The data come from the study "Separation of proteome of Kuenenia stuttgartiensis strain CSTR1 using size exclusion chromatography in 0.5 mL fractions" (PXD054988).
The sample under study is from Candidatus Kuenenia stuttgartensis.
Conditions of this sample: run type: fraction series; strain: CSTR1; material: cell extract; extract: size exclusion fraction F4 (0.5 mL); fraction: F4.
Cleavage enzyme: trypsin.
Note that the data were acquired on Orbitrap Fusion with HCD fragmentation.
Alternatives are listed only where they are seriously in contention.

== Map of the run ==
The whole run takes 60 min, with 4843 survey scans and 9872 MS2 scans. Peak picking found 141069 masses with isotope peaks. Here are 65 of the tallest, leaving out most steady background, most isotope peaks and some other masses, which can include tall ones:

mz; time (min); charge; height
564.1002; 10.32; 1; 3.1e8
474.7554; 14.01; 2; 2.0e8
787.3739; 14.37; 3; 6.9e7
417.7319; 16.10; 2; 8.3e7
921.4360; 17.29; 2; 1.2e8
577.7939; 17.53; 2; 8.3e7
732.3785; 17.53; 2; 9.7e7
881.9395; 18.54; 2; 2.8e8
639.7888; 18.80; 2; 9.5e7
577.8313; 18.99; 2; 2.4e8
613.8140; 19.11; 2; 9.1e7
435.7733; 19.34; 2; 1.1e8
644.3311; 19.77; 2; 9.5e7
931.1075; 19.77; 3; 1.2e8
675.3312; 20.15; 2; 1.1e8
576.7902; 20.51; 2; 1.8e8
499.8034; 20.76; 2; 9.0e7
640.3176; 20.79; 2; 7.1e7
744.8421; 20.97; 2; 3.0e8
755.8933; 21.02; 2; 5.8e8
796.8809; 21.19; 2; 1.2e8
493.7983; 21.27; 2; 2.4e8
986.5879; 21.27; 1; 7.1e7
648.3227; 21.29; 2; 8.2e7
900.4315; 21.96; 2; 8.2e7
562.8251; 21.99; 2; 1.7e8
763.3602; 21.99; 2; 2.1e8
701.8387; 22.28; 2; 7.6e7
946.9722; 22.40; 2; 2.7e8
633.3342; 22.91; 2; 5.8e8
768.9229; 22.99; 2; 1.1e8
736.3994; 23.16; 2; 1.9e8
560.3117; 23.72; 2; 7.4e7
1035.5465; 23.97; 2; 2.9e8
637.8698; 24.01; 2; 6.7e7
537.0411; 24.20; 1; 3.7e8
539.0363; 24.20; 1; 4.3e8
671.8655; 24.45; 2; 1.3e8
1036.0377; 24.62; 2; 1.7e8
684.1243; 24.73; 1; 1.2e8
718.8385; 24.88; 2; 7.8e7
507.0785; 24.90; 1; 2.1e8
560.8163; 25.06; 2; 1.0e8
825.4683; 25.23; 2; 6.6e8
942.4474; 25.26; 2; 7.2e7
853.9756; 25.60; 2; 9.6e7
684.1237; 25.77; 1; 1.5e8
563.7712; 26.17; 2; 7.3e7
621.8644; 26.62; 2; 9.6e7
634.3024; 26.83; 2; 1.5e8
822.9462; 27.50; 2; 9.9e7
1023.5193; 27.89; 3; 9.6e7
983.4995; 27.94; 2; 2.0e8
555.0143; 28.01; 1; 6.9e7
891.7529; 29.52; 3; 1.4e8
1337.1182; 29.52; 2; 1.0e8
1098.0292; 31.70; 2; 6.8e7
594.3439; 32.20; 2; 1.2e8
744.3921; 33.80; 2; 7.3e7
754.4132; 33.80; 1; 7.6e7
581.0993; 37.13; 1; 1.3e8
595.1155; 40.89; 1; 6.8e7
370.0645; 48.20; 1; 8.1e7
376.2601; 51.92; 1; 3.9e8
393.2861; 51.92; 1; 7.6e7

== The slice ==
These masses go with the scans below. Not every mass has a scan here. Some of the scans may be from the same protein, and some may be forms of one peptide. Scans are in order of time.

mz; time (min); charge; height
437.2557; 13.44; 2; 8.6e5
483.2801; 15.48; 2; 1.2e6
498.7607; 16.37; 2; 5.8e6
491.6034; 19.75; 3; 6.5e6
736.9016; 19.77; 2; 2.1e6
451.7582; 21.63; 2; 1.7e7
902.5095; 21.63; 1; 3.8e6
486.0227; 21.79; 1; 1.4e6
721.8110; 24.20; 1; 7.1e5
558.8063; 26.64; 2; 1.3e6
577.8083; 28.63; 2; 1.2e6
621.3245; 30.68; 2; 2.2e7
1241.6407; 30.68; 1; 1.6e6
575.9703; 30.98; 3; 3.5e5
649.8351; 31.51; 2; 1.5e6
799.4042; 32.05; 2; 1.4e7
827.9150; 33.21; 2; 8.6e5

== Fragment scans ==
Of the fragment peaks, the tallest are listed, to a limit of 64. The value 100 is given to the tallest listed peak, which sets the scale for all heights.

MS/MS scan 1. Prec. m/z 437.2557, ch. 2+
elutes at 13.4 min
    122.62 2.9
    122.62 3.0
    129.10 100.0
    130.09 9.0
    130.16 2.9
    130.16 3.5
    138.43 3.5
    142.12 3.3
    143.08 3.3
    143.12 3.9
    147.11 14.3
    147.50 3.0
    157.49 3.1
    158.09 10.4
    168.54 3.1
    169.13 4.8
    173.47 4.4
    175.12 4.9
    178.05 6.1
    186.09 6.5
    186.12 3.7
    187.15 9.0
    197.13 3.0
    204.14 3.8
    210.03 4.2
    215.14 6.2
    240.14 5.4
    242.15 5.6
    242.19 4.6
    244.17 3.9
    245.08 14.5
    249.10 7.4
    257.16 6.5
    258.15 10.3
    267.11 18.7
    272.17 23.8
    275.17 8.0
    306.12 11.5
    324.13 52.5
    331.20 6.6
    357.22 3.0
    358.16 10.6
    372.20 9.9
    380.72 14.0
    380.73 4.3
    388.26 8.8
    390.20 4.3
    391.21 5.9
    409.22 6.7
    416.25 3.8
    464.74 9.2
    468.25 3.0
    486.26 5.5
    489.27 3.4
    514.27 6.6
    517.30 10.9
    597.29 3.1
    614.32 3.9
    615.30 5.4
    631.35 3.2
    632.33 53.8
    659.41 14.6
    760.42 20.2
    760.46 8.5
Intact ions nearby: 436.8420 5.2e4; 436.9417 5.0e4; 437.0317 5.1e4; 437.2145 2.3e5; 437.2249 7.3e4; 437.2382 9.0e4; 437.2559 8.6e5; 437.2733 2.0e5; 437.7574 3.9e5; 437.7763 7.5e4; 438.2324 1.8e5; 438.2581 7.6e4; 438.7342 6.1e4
What it could be:
- LKDELQK: 0.99
Assigned peaks: y1-H2O 129.10, y1-NH3 130.09, y1 147.11, b2 242.19, y2-H2O 257.16, y2-NH3 258.15, y2 275.17, b3 357.22, internal DEL 358.16, y6-NH3++ 372.20, y6++ 380.72, y3 388.26, b4-H2O 468.25, b4 486.26, y4 517.30, y5-H2O 614.32, y5-NH3 615.30, y5 632.33, y6 760.42

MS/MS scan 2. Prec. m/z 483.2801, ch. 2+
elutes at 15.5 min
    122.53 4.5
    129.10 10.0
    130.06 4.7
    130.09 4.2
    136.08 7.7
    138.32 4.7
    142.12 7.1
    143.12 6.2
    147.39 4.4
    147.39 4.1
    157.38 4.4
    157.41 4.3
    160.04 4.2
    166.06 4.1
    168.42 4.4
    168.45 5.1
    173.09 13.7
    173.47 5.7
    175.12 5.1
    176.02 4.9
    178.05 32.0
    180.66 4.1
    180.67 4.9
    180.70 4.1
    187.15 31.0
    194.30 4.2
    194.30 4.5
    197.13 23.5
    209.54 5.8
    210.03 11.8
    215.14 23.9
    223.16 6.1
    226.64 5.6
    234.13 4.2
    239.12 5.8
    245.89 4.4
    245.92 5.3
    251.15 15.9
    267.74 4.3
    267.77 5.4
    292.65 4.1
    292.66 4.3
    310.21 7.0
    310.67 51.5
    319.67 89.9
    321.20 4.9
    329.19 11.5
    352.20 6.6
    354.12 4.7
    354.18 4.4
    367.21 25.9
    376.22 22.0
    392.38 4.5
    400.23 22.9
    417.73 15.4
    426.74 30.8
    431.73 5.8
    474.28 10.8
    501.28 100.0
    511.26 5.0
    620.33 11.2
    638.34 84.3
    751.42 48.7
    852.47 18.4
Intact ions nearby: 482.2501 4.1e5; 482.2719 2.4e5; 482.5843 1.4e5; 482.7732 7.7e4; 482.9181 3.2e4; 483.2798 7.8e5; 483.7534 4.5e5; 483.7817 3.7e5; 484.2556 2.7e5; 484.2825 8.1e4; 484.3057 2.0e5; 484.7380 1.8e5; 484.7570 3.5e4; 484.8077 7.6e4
What it could be:
- ITLHTARPG: 0.99
Assigned peaks: y2 173.09, a2 187.15, b2-H2O 197.13, b2 215.14, internal LH-CO 223.16, internal HT 239.12, internal LH 251.15, b3-H2O 310.21, y6-H2O++ 310.67, y6++ 319.67, y3 329.19, internal TLH 352.20, y7-H2O++ 367.21, y7++ 376.22, y4 400.23, y8-H2O++ 417.73, y8++ 426.74, precursor-H2O++ 474.28, y5 501.28, y6-H2O 620.33, y6 638.34, y7 751.42, y8 852.47

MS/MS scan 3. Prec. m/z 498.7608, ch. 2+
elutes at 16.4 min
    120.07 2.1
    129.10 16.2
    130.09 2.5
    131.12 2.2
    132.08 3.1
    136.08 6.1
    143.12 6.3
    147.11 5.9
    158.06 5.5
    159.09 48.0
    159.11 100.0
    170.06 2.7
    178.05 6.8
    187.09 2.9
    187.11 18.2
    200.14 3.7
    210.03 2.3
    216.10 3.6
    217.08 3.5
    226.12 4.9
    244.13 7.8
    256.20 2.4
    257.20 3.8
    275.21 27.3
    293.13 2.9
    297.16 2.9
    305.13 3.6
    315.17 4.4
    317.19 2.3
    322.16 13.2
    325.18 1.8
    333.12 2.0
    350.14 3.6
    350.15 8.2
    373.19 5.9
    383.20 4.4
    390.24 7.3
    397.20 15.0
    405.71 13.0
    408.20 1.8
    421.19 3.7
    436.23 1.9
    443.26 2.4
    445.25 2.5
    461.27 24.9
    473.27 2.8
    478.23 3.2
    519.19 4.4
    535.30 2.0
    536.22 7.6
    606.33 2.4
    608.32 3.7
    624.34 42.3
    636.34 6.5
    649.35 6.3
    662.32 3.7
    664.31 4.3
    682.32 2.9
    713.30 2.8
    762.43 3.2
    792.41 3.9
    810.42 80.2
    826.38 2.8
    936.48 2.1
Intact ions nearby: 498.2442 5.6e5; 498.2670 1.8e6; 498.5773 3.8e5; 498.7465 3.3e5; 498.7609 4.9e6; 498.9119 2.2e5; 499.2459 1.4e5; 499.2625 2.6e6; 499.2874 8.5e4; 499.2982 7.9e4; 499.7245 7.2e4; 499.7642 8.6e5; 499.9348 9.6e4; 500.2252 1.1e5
What it could be:
- SVWYADKK: 0.99
Assigned peaks: y1-H2O 129.10, y1-NH3 130.09, immonium Y 136.08, y1 147.11, immonium W 159.09, a2 159.11, b2 187.11, internal DK 244.13, y2-H2O 257.20, y2 275.21, internal ADK 315.17, internal WY-CO 322.16, internal YAD 350.14, internal WY 350.15, b3 373.19, y3 390.24, y6-NH3++ 397.20, y6++ 405.71, internal WYA 421.19, y4-H2O 443.26, y4 461.27, internal YADK 478.23, internal WYAD 536.22, y5-H2O 606.33, y5 624.34, y6-H2O 792.41, y6 810.42

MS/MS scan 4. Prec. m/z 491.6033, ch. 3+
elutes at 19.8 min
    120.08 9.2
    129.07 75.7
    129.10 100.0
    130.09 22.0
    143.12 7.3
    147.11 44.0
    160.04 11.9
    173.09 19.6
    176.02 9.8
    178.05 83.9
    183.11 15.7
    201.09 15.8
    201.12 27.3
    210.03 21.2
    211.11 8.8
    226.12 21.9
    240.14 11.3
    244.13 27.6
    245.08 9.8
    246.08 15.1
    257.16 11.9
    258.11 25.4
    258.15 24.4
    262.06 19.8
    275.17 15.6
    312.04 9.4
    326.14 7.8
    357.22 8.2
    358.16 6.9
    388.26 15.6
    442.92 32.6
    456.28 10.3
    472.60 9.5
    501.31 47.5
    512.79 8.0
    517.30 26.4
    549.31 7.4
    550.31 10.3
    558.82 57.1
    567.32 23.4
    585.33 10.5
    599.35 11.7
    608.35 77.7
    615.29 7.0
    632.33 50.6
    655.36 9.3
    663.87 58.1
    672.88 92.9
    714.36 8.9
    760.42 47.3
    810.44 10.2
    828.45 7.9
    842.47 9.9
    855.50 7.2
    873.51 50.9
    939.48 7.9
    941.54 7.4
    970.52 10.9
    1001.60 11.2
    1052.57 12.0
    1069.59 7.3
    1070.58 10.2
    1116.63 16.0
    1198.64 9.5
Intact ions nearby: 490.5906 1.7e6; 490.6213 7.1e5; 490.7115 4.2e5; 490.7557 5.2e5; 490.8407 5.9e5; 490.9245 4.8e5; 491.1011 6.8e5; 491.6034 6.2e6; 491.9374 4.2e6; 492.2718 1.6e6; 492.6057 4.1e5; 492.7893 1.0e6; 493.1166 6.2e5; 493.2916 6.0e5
Relative to scan 1, this peptide measures about 599.29 Da heavier. Shared peaks include scan 1's y1, y2, y3, y4, y5 and y6.
What it could be:
- GAEVDKLKDELQK: 0.99
Assigned peaks: b2 129.07, y1-H2O 129.10, y1-NH3 130.09, y1 147.11, internal AE-CO 173.09, internal AE 201.09, internal DK 244.13, internal DE 245.08, y2-H2O 257.16, b3 258.11, y2-NH3 258.15, y2 275.17, internal DKL 357.22, internal DEL 358.16, y3 388.26, internal VDKL 456.28, y12+++ 472.60, y8++ 501.31, y4 517.30, y9-NH3++ 550.31, y9++ 558.82, y10-H2O++ 599.35, y10++ 608.35, y5 632.33, y11-H2O++ 663.87, y11++ 672.88, y6 760.42, y7-H2O 855.50, y7 873.51, b9-NH3 939.48, y8 1001.60, y9 1116.63, b11 1198.64

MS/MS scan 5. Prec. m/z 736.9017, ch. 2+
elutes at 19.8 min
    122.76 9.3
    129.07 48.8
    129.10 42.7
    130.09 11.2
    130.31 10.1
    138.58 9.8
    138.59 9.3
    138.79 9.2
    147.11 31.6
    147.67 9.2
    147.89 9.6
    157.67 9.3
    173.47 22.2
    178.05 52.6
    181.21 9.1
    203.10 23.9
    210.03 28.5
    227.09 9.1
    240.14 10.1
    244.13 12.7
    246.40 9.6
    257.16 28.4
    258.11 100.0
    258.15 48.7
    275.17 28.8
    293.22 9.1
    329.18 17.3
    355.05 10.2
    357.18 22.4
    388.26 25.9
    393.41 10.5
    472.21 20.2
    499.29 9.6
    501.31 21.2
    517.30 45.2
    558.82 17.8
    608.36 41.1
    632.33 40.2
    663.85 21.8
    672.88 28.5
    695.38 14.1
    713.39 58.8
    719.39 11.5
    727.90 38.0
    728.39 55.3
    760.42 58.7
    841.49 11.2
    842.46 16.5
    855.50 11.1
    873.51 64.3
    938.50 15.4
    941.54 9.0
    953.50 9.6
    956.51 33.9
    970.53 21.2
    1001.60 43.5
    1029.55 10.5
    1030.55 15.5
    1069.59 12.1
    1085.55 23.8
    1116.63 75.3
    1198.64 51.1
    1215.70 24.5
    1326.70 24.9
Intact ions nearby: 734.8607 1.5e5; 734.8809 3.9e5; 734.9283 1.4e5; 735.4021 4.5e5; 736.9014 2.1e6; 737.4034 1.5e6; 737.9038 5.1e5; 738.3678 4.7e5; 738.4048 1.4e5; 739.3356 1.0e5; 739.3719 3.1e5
Same neutral mass as scan 4, in a different charge state and at about the same time. Shared peaks include scan 4's y6, y7, y8, y8++, y9, y9++, y10++ and y11++.
What it could be:
- GAEVDKLKDELQK: 0.99
Assigned peaks: b2 129.07, y1-H2O 129.10, y1-NH3 130.09, y1 147.11, internal DK 244.13, y2-H2O 257.16, b3 258.11, y2-NH3 258.15, y2 275.17, a4 329.18, b4 357.18, y3 388.26, b5 472.21, y4-H2O 499.29, y8++ 501.31, y4 517.30, y9++ 558.82, y10++ 608.36, y5 632.33, b12++ 663.85, y11++ 672.88, b7-H2O 695.38, b7 713.39, precursor-H2O++ 727.90, precursor-NH3++ 728.39, y6 760.42, b8 841.49, y7-H2O 855.50, y7 873.51, b9-H2O 938.50, b9 956.51, y8 1001.60, b10 1085.55, y9 1116.63, b11 1198.64, y10 1215.70, b12 1326.70

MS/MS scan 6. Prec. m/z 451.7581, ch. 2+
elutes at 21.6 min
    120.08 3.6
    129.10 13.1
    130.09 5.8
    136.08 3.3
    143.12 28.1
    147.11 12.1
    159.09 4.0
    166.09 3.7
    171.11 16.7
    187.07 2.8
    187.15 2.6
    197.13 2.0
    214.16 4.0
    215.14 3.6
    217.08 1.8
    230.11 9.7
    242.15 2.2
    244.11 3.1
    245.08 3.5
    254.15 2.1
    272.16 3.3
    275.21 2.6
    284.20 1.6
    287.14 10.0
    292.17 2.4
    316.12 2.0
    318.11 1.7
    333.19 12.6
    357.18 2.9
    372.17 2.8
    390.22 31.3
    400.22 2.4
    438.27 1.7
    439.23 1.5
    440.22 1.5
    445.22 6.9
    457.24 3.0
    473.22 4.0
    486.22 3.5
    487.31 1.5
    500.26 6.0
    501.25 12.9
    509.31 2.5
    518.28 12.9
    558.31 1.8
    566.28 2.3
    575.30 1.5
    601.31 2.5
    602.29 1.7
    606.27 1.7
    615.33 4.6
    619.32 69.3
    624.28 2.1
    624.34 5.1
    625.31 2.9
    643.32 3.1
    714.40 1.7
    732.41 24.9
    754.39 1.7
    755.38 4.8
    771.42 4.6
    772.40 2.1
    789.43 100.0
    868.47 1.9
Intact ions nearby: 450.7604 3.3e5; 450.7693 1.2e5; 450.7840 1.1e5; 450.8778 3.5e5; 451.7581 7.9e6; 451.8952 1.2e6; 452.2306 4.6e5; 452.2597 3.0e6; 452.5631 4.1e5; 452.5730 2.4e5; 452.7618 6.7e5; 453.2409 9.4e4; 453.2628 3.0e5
What it could be:
- LGITQGWK: 0.99
Assigned peaks: y1-H2O 129.10, y1-NH3 130.09, a2 143.12, y1 147.11, immonium W 159.09, b2 171.11, internal IT-CO 187.15, internal IT-H2O 197.13, internal IT 215.14, internal TQ 230.11, internal GW 244.11, internal GIT-H2O 254.15, internal GIT 272.16, b3 284.20, internal TQG 287.14, y2 333.19, internal QGW 372.17, y3 390.22, internal GITQ 400.22, internal TQGW 473.22, y4-H2O 500.26, y4-NH3 501.25, y4 518.28, y5-H2O 601.31, y5-NH3 602.29, y5 619.32, y6-H2O 714.40, y6 732.41, y7-H2O 771.42, y7-NH3 772.40, y7 789.43

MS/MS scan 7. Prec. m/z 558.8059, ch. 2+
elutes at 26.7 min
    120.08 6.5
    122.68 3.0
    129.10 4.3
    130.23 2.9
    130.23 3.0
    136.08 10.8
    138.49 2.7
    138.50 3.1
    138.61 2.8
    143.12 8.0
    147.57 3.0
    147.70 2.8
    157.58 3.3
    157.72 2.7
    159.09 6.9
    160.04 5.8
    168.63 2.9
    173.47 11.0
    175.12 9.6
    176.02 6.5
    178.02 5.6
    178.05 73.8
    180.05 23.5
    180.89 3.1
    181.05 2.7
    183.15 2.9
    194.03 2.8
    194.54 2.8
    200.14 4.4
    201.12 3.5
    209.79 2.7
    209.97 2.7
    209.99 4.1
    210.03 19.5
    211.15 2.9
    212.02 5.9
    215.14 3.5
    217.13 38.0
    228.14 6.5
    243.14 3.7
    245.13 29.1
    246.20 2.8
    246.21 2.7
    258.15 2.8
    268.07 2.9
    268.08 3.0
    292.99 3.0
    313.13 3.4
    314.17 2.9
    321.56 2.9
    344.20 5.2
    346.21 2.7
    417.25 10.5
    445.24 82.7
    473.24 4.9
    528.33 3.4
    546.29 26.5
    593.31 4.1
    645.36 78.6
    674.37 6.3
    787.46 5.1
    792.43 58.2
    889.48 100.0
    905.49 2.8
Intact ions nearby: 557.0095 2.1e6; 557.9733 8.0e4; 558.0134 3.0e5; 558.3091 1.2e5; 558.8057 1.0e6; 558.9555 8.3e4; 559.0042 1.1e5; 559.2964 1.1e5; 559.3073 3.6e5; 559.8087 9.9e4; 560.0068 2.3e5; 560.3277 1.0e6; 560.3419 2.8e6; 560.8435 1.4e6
What it could be:
- GGIPFVEIER: 0.99
Assigned peaks: immonium F 120.08, y1 175.12, internal IP-CO 183.15, a3 200.14, internal IP 211.15, internal EI-CO 215.14, internal PF-CO 217.13, b3 228.14, internal EI 243.14, internal PF 245.13, internal PFV 344.20, y3 417.25, y7++ 445.24, internal PFVE 473.24, y4 546.29, y5 645.36, y6 792.43, y7 889.48

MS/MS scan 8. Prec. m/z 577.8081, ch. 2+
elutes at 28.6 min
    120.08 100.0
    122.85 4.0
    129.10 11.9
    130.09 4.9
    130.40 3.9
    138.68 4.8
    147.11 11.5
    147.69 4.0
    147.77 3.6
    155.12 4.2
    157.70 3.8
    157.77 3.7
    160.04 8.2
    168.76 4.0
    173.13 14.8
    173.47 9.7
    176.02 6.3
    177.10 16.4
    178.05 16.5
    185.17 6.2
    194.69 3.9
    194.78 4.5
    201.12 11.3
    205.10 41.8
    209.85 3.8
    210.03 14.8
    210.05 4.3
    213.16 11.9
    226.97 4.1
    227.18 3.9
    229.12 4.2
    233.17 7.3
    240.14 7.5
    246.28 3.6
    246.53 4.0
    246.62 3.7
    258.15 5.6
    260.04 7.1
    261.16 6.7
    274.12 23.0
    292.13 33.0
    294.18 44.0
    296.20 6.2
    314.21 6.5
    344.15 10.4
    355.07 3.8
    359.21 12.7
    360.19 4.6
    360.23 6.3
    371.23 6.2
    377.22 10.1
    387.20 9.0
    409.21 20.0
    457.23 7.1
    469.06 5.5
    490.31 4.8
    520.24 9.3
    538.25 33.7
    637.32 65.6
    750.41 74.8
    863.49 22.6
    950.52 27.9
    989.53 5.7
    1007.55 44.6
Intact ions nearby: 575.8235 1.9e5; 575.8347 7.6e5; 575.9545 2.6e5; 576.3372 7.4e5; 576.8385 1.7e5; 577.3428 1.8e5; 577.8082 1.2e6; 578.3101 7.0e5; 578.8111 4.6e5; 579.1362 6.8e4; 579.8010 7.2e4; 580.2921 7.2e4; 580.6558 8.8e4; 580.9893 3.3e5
What it could be:
- FGSLLVEDFK: 0.99
Assigned peaks: immonium F 120.08, y1-H2O 129.10, y1-NH3 130.09, y1 147.11, internal SL-CO 173.13, a2 177.10, internal LV-CO 185.17, internal SL 201.12, b2 205.10, internal LV 213.16, internal LL 227.18, internal VE 229.12, internal GSL-H2O 240.14, internal GSL 258.15, b3-H2O 274.12, b3 292.13, y2 294.18, internal SLL-H2O 296.20, internal SLL 314.21, internal VED 344.15, internal GSLL 371.23, b4-H2O 387.20, y3 409.21, internal LVED 457.23, y4-H2O 520.24, y4 538.25, y5 637.32, y6 750.41, y7 863.49, y8 950.52, y9-H2O 989.53, y9 1007.55

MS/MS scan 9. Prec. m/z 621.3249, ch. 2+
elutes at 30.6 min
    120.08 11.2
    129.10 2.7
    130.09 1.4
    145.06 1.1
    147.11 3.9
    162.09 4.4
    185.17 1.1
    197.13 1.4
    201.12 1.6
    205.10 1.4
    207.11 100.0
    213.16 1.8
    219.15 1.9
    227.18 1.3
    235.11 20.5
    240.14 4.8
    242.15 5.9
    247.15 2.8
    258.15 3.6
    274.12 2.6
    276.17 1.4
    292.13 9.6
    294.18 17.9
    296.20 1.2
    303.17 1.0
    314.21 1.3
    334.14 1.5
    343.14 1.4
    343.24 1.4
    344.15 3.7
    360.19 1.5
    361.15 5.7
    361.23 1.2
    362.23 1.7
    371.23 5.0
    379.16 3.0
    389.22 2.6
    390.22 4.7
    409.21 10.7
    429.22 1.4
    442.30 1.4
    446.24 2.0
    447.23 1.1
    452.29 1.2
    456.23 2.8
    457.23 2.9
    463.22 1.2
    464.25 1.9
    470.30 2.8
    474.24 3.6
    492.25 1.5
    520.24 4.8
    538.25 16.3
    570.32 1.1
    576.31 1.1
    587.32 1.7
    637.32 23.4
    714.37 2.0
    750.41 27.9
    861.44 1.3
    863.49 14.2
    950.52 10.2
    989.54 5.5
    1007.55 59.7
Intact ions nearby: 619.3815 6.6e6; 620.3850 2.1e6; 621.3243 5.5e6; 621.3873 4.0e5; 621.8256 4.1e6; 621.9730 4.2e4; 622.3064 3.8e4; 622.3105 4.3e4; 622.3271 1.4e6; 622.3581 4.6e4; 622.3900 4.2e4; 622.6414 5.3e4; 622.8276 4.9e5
Relative to scan 8, this peptide measures about 87.03 Da heavier. Shared peaks include that scan's y2, y3, y4, y5, y6, y7, y8 and y9. Moved by the same mass: scan 8's b2 to 292.13 (b3 here), b3 to 379.16 (b4 here).
What it could be:
- SFGSLLVEDFK: 0.99
Assigned peaks: immonium F 120.08, y1-H2O 129.10, y1-NH3 130.09, internal GS 145.06, y1 147.11, internal LV-CO 185.17, internal SL 201.12, internal FG 205.10, a2 207.11, internal LV 213.16, internal LL 227.18, b2 235.11, internal GSL-H2O 240.14, internal GSL 258.15, b3-H2O 274.12, y2-H2O 276.17, b3 292.13, y2 294.18, internal SLL-H2O 296.20, internal SLL 314.21, internal VED 344.15, b4-H2O 361.15, internal GSLL 371.23, b4 379.16, y3 409.21, internal LVED 457.23, a5 464.25, b5-H2O 474.24, b5 492.25, y4-H2O 520.24, y4 538.25, b6-H2O 587.32, y5 637.32, y6 750.41, y7 863.49, y8 950.52, y9-H2O 989.54, y9 1007.55

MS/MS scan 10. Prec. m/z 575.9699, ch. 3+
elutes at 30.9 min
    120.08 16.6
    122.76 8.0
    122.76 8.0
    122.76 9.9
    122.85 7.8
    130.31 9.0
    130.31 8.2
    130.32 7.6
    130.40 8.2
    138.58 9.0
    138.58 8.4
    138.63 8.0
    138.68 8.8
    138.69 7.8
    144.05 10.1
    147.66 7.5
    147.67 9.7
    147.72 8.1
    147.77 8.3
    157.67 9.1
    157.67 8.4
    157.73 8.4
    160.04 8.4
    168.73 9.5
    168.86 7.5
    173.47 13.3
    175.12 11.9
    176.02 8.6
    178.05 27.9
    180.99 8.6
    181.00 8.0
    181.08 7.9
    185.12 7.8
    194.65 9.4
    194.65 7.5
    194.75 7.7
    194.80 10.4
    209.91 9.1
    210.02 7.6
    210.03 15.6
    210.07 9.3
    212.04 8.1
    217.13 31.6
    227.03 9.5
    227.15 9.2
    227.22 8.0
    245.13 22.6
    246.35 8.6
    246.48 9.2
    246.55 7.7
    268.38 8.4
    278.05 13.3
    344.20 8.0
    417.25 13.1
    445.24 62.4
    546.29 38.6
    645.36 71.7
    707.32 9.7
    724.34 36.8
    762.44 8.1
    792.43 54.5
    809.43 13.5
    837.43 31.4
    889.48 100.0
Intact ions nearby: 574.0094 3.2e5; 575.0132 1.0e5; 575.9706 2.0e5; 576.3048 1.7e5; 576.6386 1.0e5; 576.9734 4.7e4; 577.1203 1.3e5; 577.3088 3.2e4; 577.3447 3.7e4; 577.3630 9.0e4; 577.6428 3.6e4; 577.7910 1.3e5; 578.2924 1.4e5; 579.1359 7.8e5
Relative to scan 7, this peptide measures about 609.29 Da heavier. The peaks in common include scan 7's y1, y3, y4, y5, y6, y7 and y7++. Moved by the same mass: that scan's b3 to 837.43 (b8 here).
What it could be:
- KNYGFGGIPFVEIER: 0.99
Assigned peaks: immonium F 120.08, y1 175.12, internal PF-CO 217.13, internal PF 245.13, internal PFV 344.20, y3 417.25, y7++ 445.24, y4 546.29, y5 645.36, b7-NH3 707.32, b7 724.34, y6 792.43, a8 809.43, b8 837.43, y7 889.48

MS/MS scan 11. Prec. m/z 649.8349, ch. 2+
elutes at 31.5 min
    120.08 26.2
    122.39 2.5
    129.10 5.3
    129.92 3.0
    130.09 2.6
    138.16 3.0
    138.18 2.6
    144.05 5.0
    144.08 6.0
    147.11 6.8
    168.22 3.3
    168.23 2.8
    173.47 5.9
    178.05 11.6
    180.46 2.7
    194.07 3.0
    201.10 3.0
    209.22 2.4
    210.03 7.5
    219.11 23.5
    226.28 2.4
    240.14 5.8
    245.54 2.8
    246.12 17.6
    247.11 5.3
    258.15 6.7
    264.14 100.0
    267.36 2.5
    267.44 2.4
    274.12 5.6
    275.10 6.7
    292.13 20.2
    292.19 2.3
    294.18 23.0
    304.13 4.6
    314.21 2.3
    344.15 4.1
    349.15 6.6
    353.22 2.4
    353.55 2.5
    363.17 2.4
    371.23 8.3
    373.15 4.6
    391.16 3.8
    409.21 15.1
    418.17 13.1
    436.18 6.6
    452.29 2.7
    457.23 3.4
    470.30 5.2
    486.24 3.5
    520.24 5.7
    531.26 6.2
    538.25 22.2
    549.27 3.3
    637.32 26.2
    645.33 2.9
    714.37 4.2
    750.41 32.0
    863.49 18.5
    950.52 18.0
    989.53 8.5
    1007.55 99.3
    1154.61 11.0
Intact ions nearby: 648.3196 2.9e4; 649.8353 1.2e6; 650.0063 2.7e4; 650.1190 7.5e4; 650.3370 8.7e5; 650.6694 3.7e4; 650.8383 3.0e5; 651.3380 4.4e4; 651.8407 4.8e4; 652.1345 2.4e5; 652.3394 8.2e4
Relative to scan 9, the neutral mass is about 57.02 Da heavier. The peaks in common include that scan's y2, y3, y4, y5, y6, y7, y8 and y9. Moved by the same mass: that scan's b2 to 292.13, b3 to 349.15, b4 to 436.18, b5 to 549.27.
What it could be:
- [+57.0215]-SFGSLLVEDFK: 0.60
Assigned peaks: immonium F 120.08, y1-H2O 129.10, y1-NH3 130.09, y1 147.11, internal GSL-H2O 240.14, internal GSL 258.15, a2 264.14, b2-H2O 274.12, b2 292.13, y2 294.18, internal SLL 314.21, internal VED 344.15, b3 349.15, internal GSLL 371.23, y3 409.21, b4-H2O 418.17, b4 436.18, internal LVED 457.23, y4-H2O 520.24, b5-H2O 531.26, y4 538.25, b5 549.27, y5 637.32, y6 750.41, y7 863.49, y8 950.52, y9-H2O 989.53, y9 1007.55, y10 1154.61

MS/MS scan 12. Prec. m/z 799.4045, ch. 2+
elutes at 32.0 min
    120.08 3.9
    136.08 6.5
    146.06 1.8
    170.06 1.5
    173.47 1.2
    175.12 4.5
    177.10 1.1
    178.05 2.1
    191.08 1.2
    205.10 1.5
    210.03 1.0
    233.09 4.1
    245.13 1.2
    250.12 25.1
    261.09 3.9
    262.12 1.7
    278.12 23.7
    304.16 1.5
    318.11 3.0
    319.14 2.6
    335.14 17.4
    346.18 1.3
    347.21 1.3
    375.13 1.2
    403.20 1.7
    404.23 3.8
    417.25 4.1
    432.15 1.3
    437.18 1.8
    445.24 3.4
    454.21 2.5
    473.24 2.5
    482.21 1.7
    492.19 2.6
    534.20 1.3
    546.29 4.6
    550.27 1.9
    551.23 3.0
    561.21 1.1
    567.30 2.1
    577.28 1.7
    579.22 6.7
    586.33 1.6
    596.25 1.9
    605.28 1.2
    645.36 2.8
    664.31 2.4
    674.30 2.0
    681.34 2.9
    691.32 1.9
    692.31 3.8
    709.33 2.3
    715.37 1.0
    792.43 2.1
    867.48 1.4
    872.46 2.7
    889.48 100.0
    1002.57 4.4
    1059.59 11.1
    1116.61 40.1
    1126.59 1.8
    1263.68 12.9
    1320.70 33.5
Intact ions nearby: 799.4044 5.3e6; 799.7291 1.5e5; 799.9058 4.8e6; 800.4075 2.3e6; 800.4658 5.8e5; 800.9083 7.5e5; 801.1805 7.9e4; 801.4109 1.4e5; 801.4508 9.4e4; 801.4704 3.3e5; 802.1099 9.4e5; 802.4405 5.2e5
Compared with scan 10, this peptide measures about 128.09 Da lighter. The peaks in common include that scan's y1, y3, y4, y5, y6, y7 and y7++. Shifted by that mass: that scan's b7 to 596.25 (b6 here), b8 to 709.33 (b7 here).
What it could be:
- NYGFGGIPFVEIER: 0.99
Assigned peaks: immonium F 120.08, immonium Y 136.08, y1 175.12, internal GF-CO 177.10, internal GF 205.10, internal PF 245.13, a2 250.12, b2-NH3 261.09, internal GFG 262.12, b2 278.12, y2 304.16, b3-NH3 318.11, internal GFGG 319.14, b3 335.14, y3 417.25, y7++ 445.24, a4 454.21, internal PFVE 473.24, b4 482.21, y4 546.29, b6-NH3 579.22, internal PFVEI 586.33, b6 596.25, y5 645.36, a7 681.34, b7-H2O 691.32, b7-NH3 692.31, b7 709.33, internal PFVEIE 715.37, y6 792.43, y7-NH3 872.46, y7 889.48, y8 1002.57, y9 1059.59, y10 1116.61, y11 1263.68, y12 1320.70

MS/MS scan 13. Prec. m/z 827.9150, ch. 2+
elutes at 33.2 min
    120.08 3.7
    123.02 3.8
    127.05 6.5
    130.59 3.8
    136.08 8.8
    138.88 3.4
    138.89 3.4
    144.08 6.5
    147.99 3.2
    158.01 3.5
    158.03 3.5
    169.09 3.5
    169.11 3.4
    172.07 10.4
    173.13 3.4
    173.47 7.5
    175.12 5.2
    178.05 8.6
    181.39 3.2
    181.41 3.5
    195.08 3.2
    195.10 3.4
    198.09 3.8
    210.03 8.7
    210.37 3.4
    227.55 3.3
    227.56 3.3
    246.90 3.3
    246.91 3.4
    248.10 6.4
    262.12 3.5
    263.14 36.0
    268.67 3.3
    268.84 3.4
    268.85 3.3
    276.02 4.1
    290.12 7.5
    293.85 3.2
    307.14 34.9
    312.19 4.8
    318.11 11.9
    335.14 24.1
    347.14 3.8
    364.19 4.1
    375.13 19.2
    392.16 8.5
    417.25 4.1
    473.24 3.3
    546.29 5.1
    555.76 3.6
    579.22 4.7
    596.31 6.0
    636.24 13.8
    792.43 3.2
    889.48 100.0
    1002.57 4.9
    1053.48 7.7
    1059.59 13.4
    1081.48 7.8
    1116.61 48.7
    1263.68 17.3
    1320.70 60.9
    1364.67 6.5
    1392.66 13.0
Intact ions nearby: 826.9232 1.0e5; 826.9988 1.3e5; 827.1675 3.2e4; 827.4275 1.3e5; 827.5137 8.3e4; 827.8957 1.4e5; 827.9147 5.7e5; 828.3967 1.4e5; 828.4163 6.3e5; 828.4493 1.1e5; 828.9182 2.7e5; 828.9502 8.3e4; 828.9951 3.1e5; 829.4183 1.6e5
What it could be:
- [+57.0215]-NYGFGGIPFVEIER: 0.40
Assigned peaks: immonium F 120.08, immonium Y 136.08, a1 144.08, b1 172.07, y1 175.12, internal GFG 262.12, a2 307.14, b2-NH3 318.11, b2 335.14, b3-NH3 375.13, b3 392.16, y3 417.25, internal PFVE 473.24, y4 546.29, b5-NH3 579.22, b6-NH3 636.24, y6 792.43, y7 889.48, y8 1002.57, y9 1059.59, y10 1116.61, y11 1263.68, y12 1320.70

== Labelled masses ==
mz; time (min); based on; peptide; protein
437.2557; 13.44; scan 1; LKDELQK; rpsC
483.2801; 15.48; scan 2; ITLHTARPG; rpsC
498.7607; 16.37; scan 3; SVWYADKK; rpsC
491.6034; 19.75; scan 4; GAEVDKLKDELQK; rpsC
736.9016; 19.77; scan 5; GAEVDKLKDELQK; rpsC
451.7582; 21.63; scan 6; LGITQGWK; rpsC
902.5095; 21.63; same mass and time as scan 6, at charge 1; LGITQGWK; rpsC
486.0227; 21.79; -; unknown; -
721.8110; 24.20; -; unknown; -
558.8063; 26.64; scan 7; GGIPFVEIER; rpsC
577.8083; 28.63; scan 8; FGSLLVEDFK; rpsC
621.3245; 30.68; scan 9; SFGSLLVEDFK; rpsC
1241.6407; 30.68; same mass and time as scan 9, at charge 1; SFGSLLVEDFK; rpsC
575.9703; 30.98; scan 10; KNYGFGGIPFVEIER; rpsC
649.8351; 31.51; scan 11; [+57.0215]-SFGSLLVEDFK (uncertain); rpsC, if the peptide is right
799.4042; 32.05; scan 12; NYGFGGIPFVEIER; rpsC
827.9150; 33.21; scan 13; [+57.0215]-NYGFGGIPFVEIER (only a guess); rpsC, if the peptide is right

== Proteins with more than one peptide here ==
- Scans 1, 2, 3, 4, 5, 6, 7, 8, 9, 10 and 12: 10 peptides of Small ribosomal subunit protein uS3 (rpsC, Q1Q151, Kuenenia stuttgartiensis). These scans cover residues 12-38, 45-59, 66-74 and 81-93 of its 219 residues. Scans 11 and 13 may belong here too.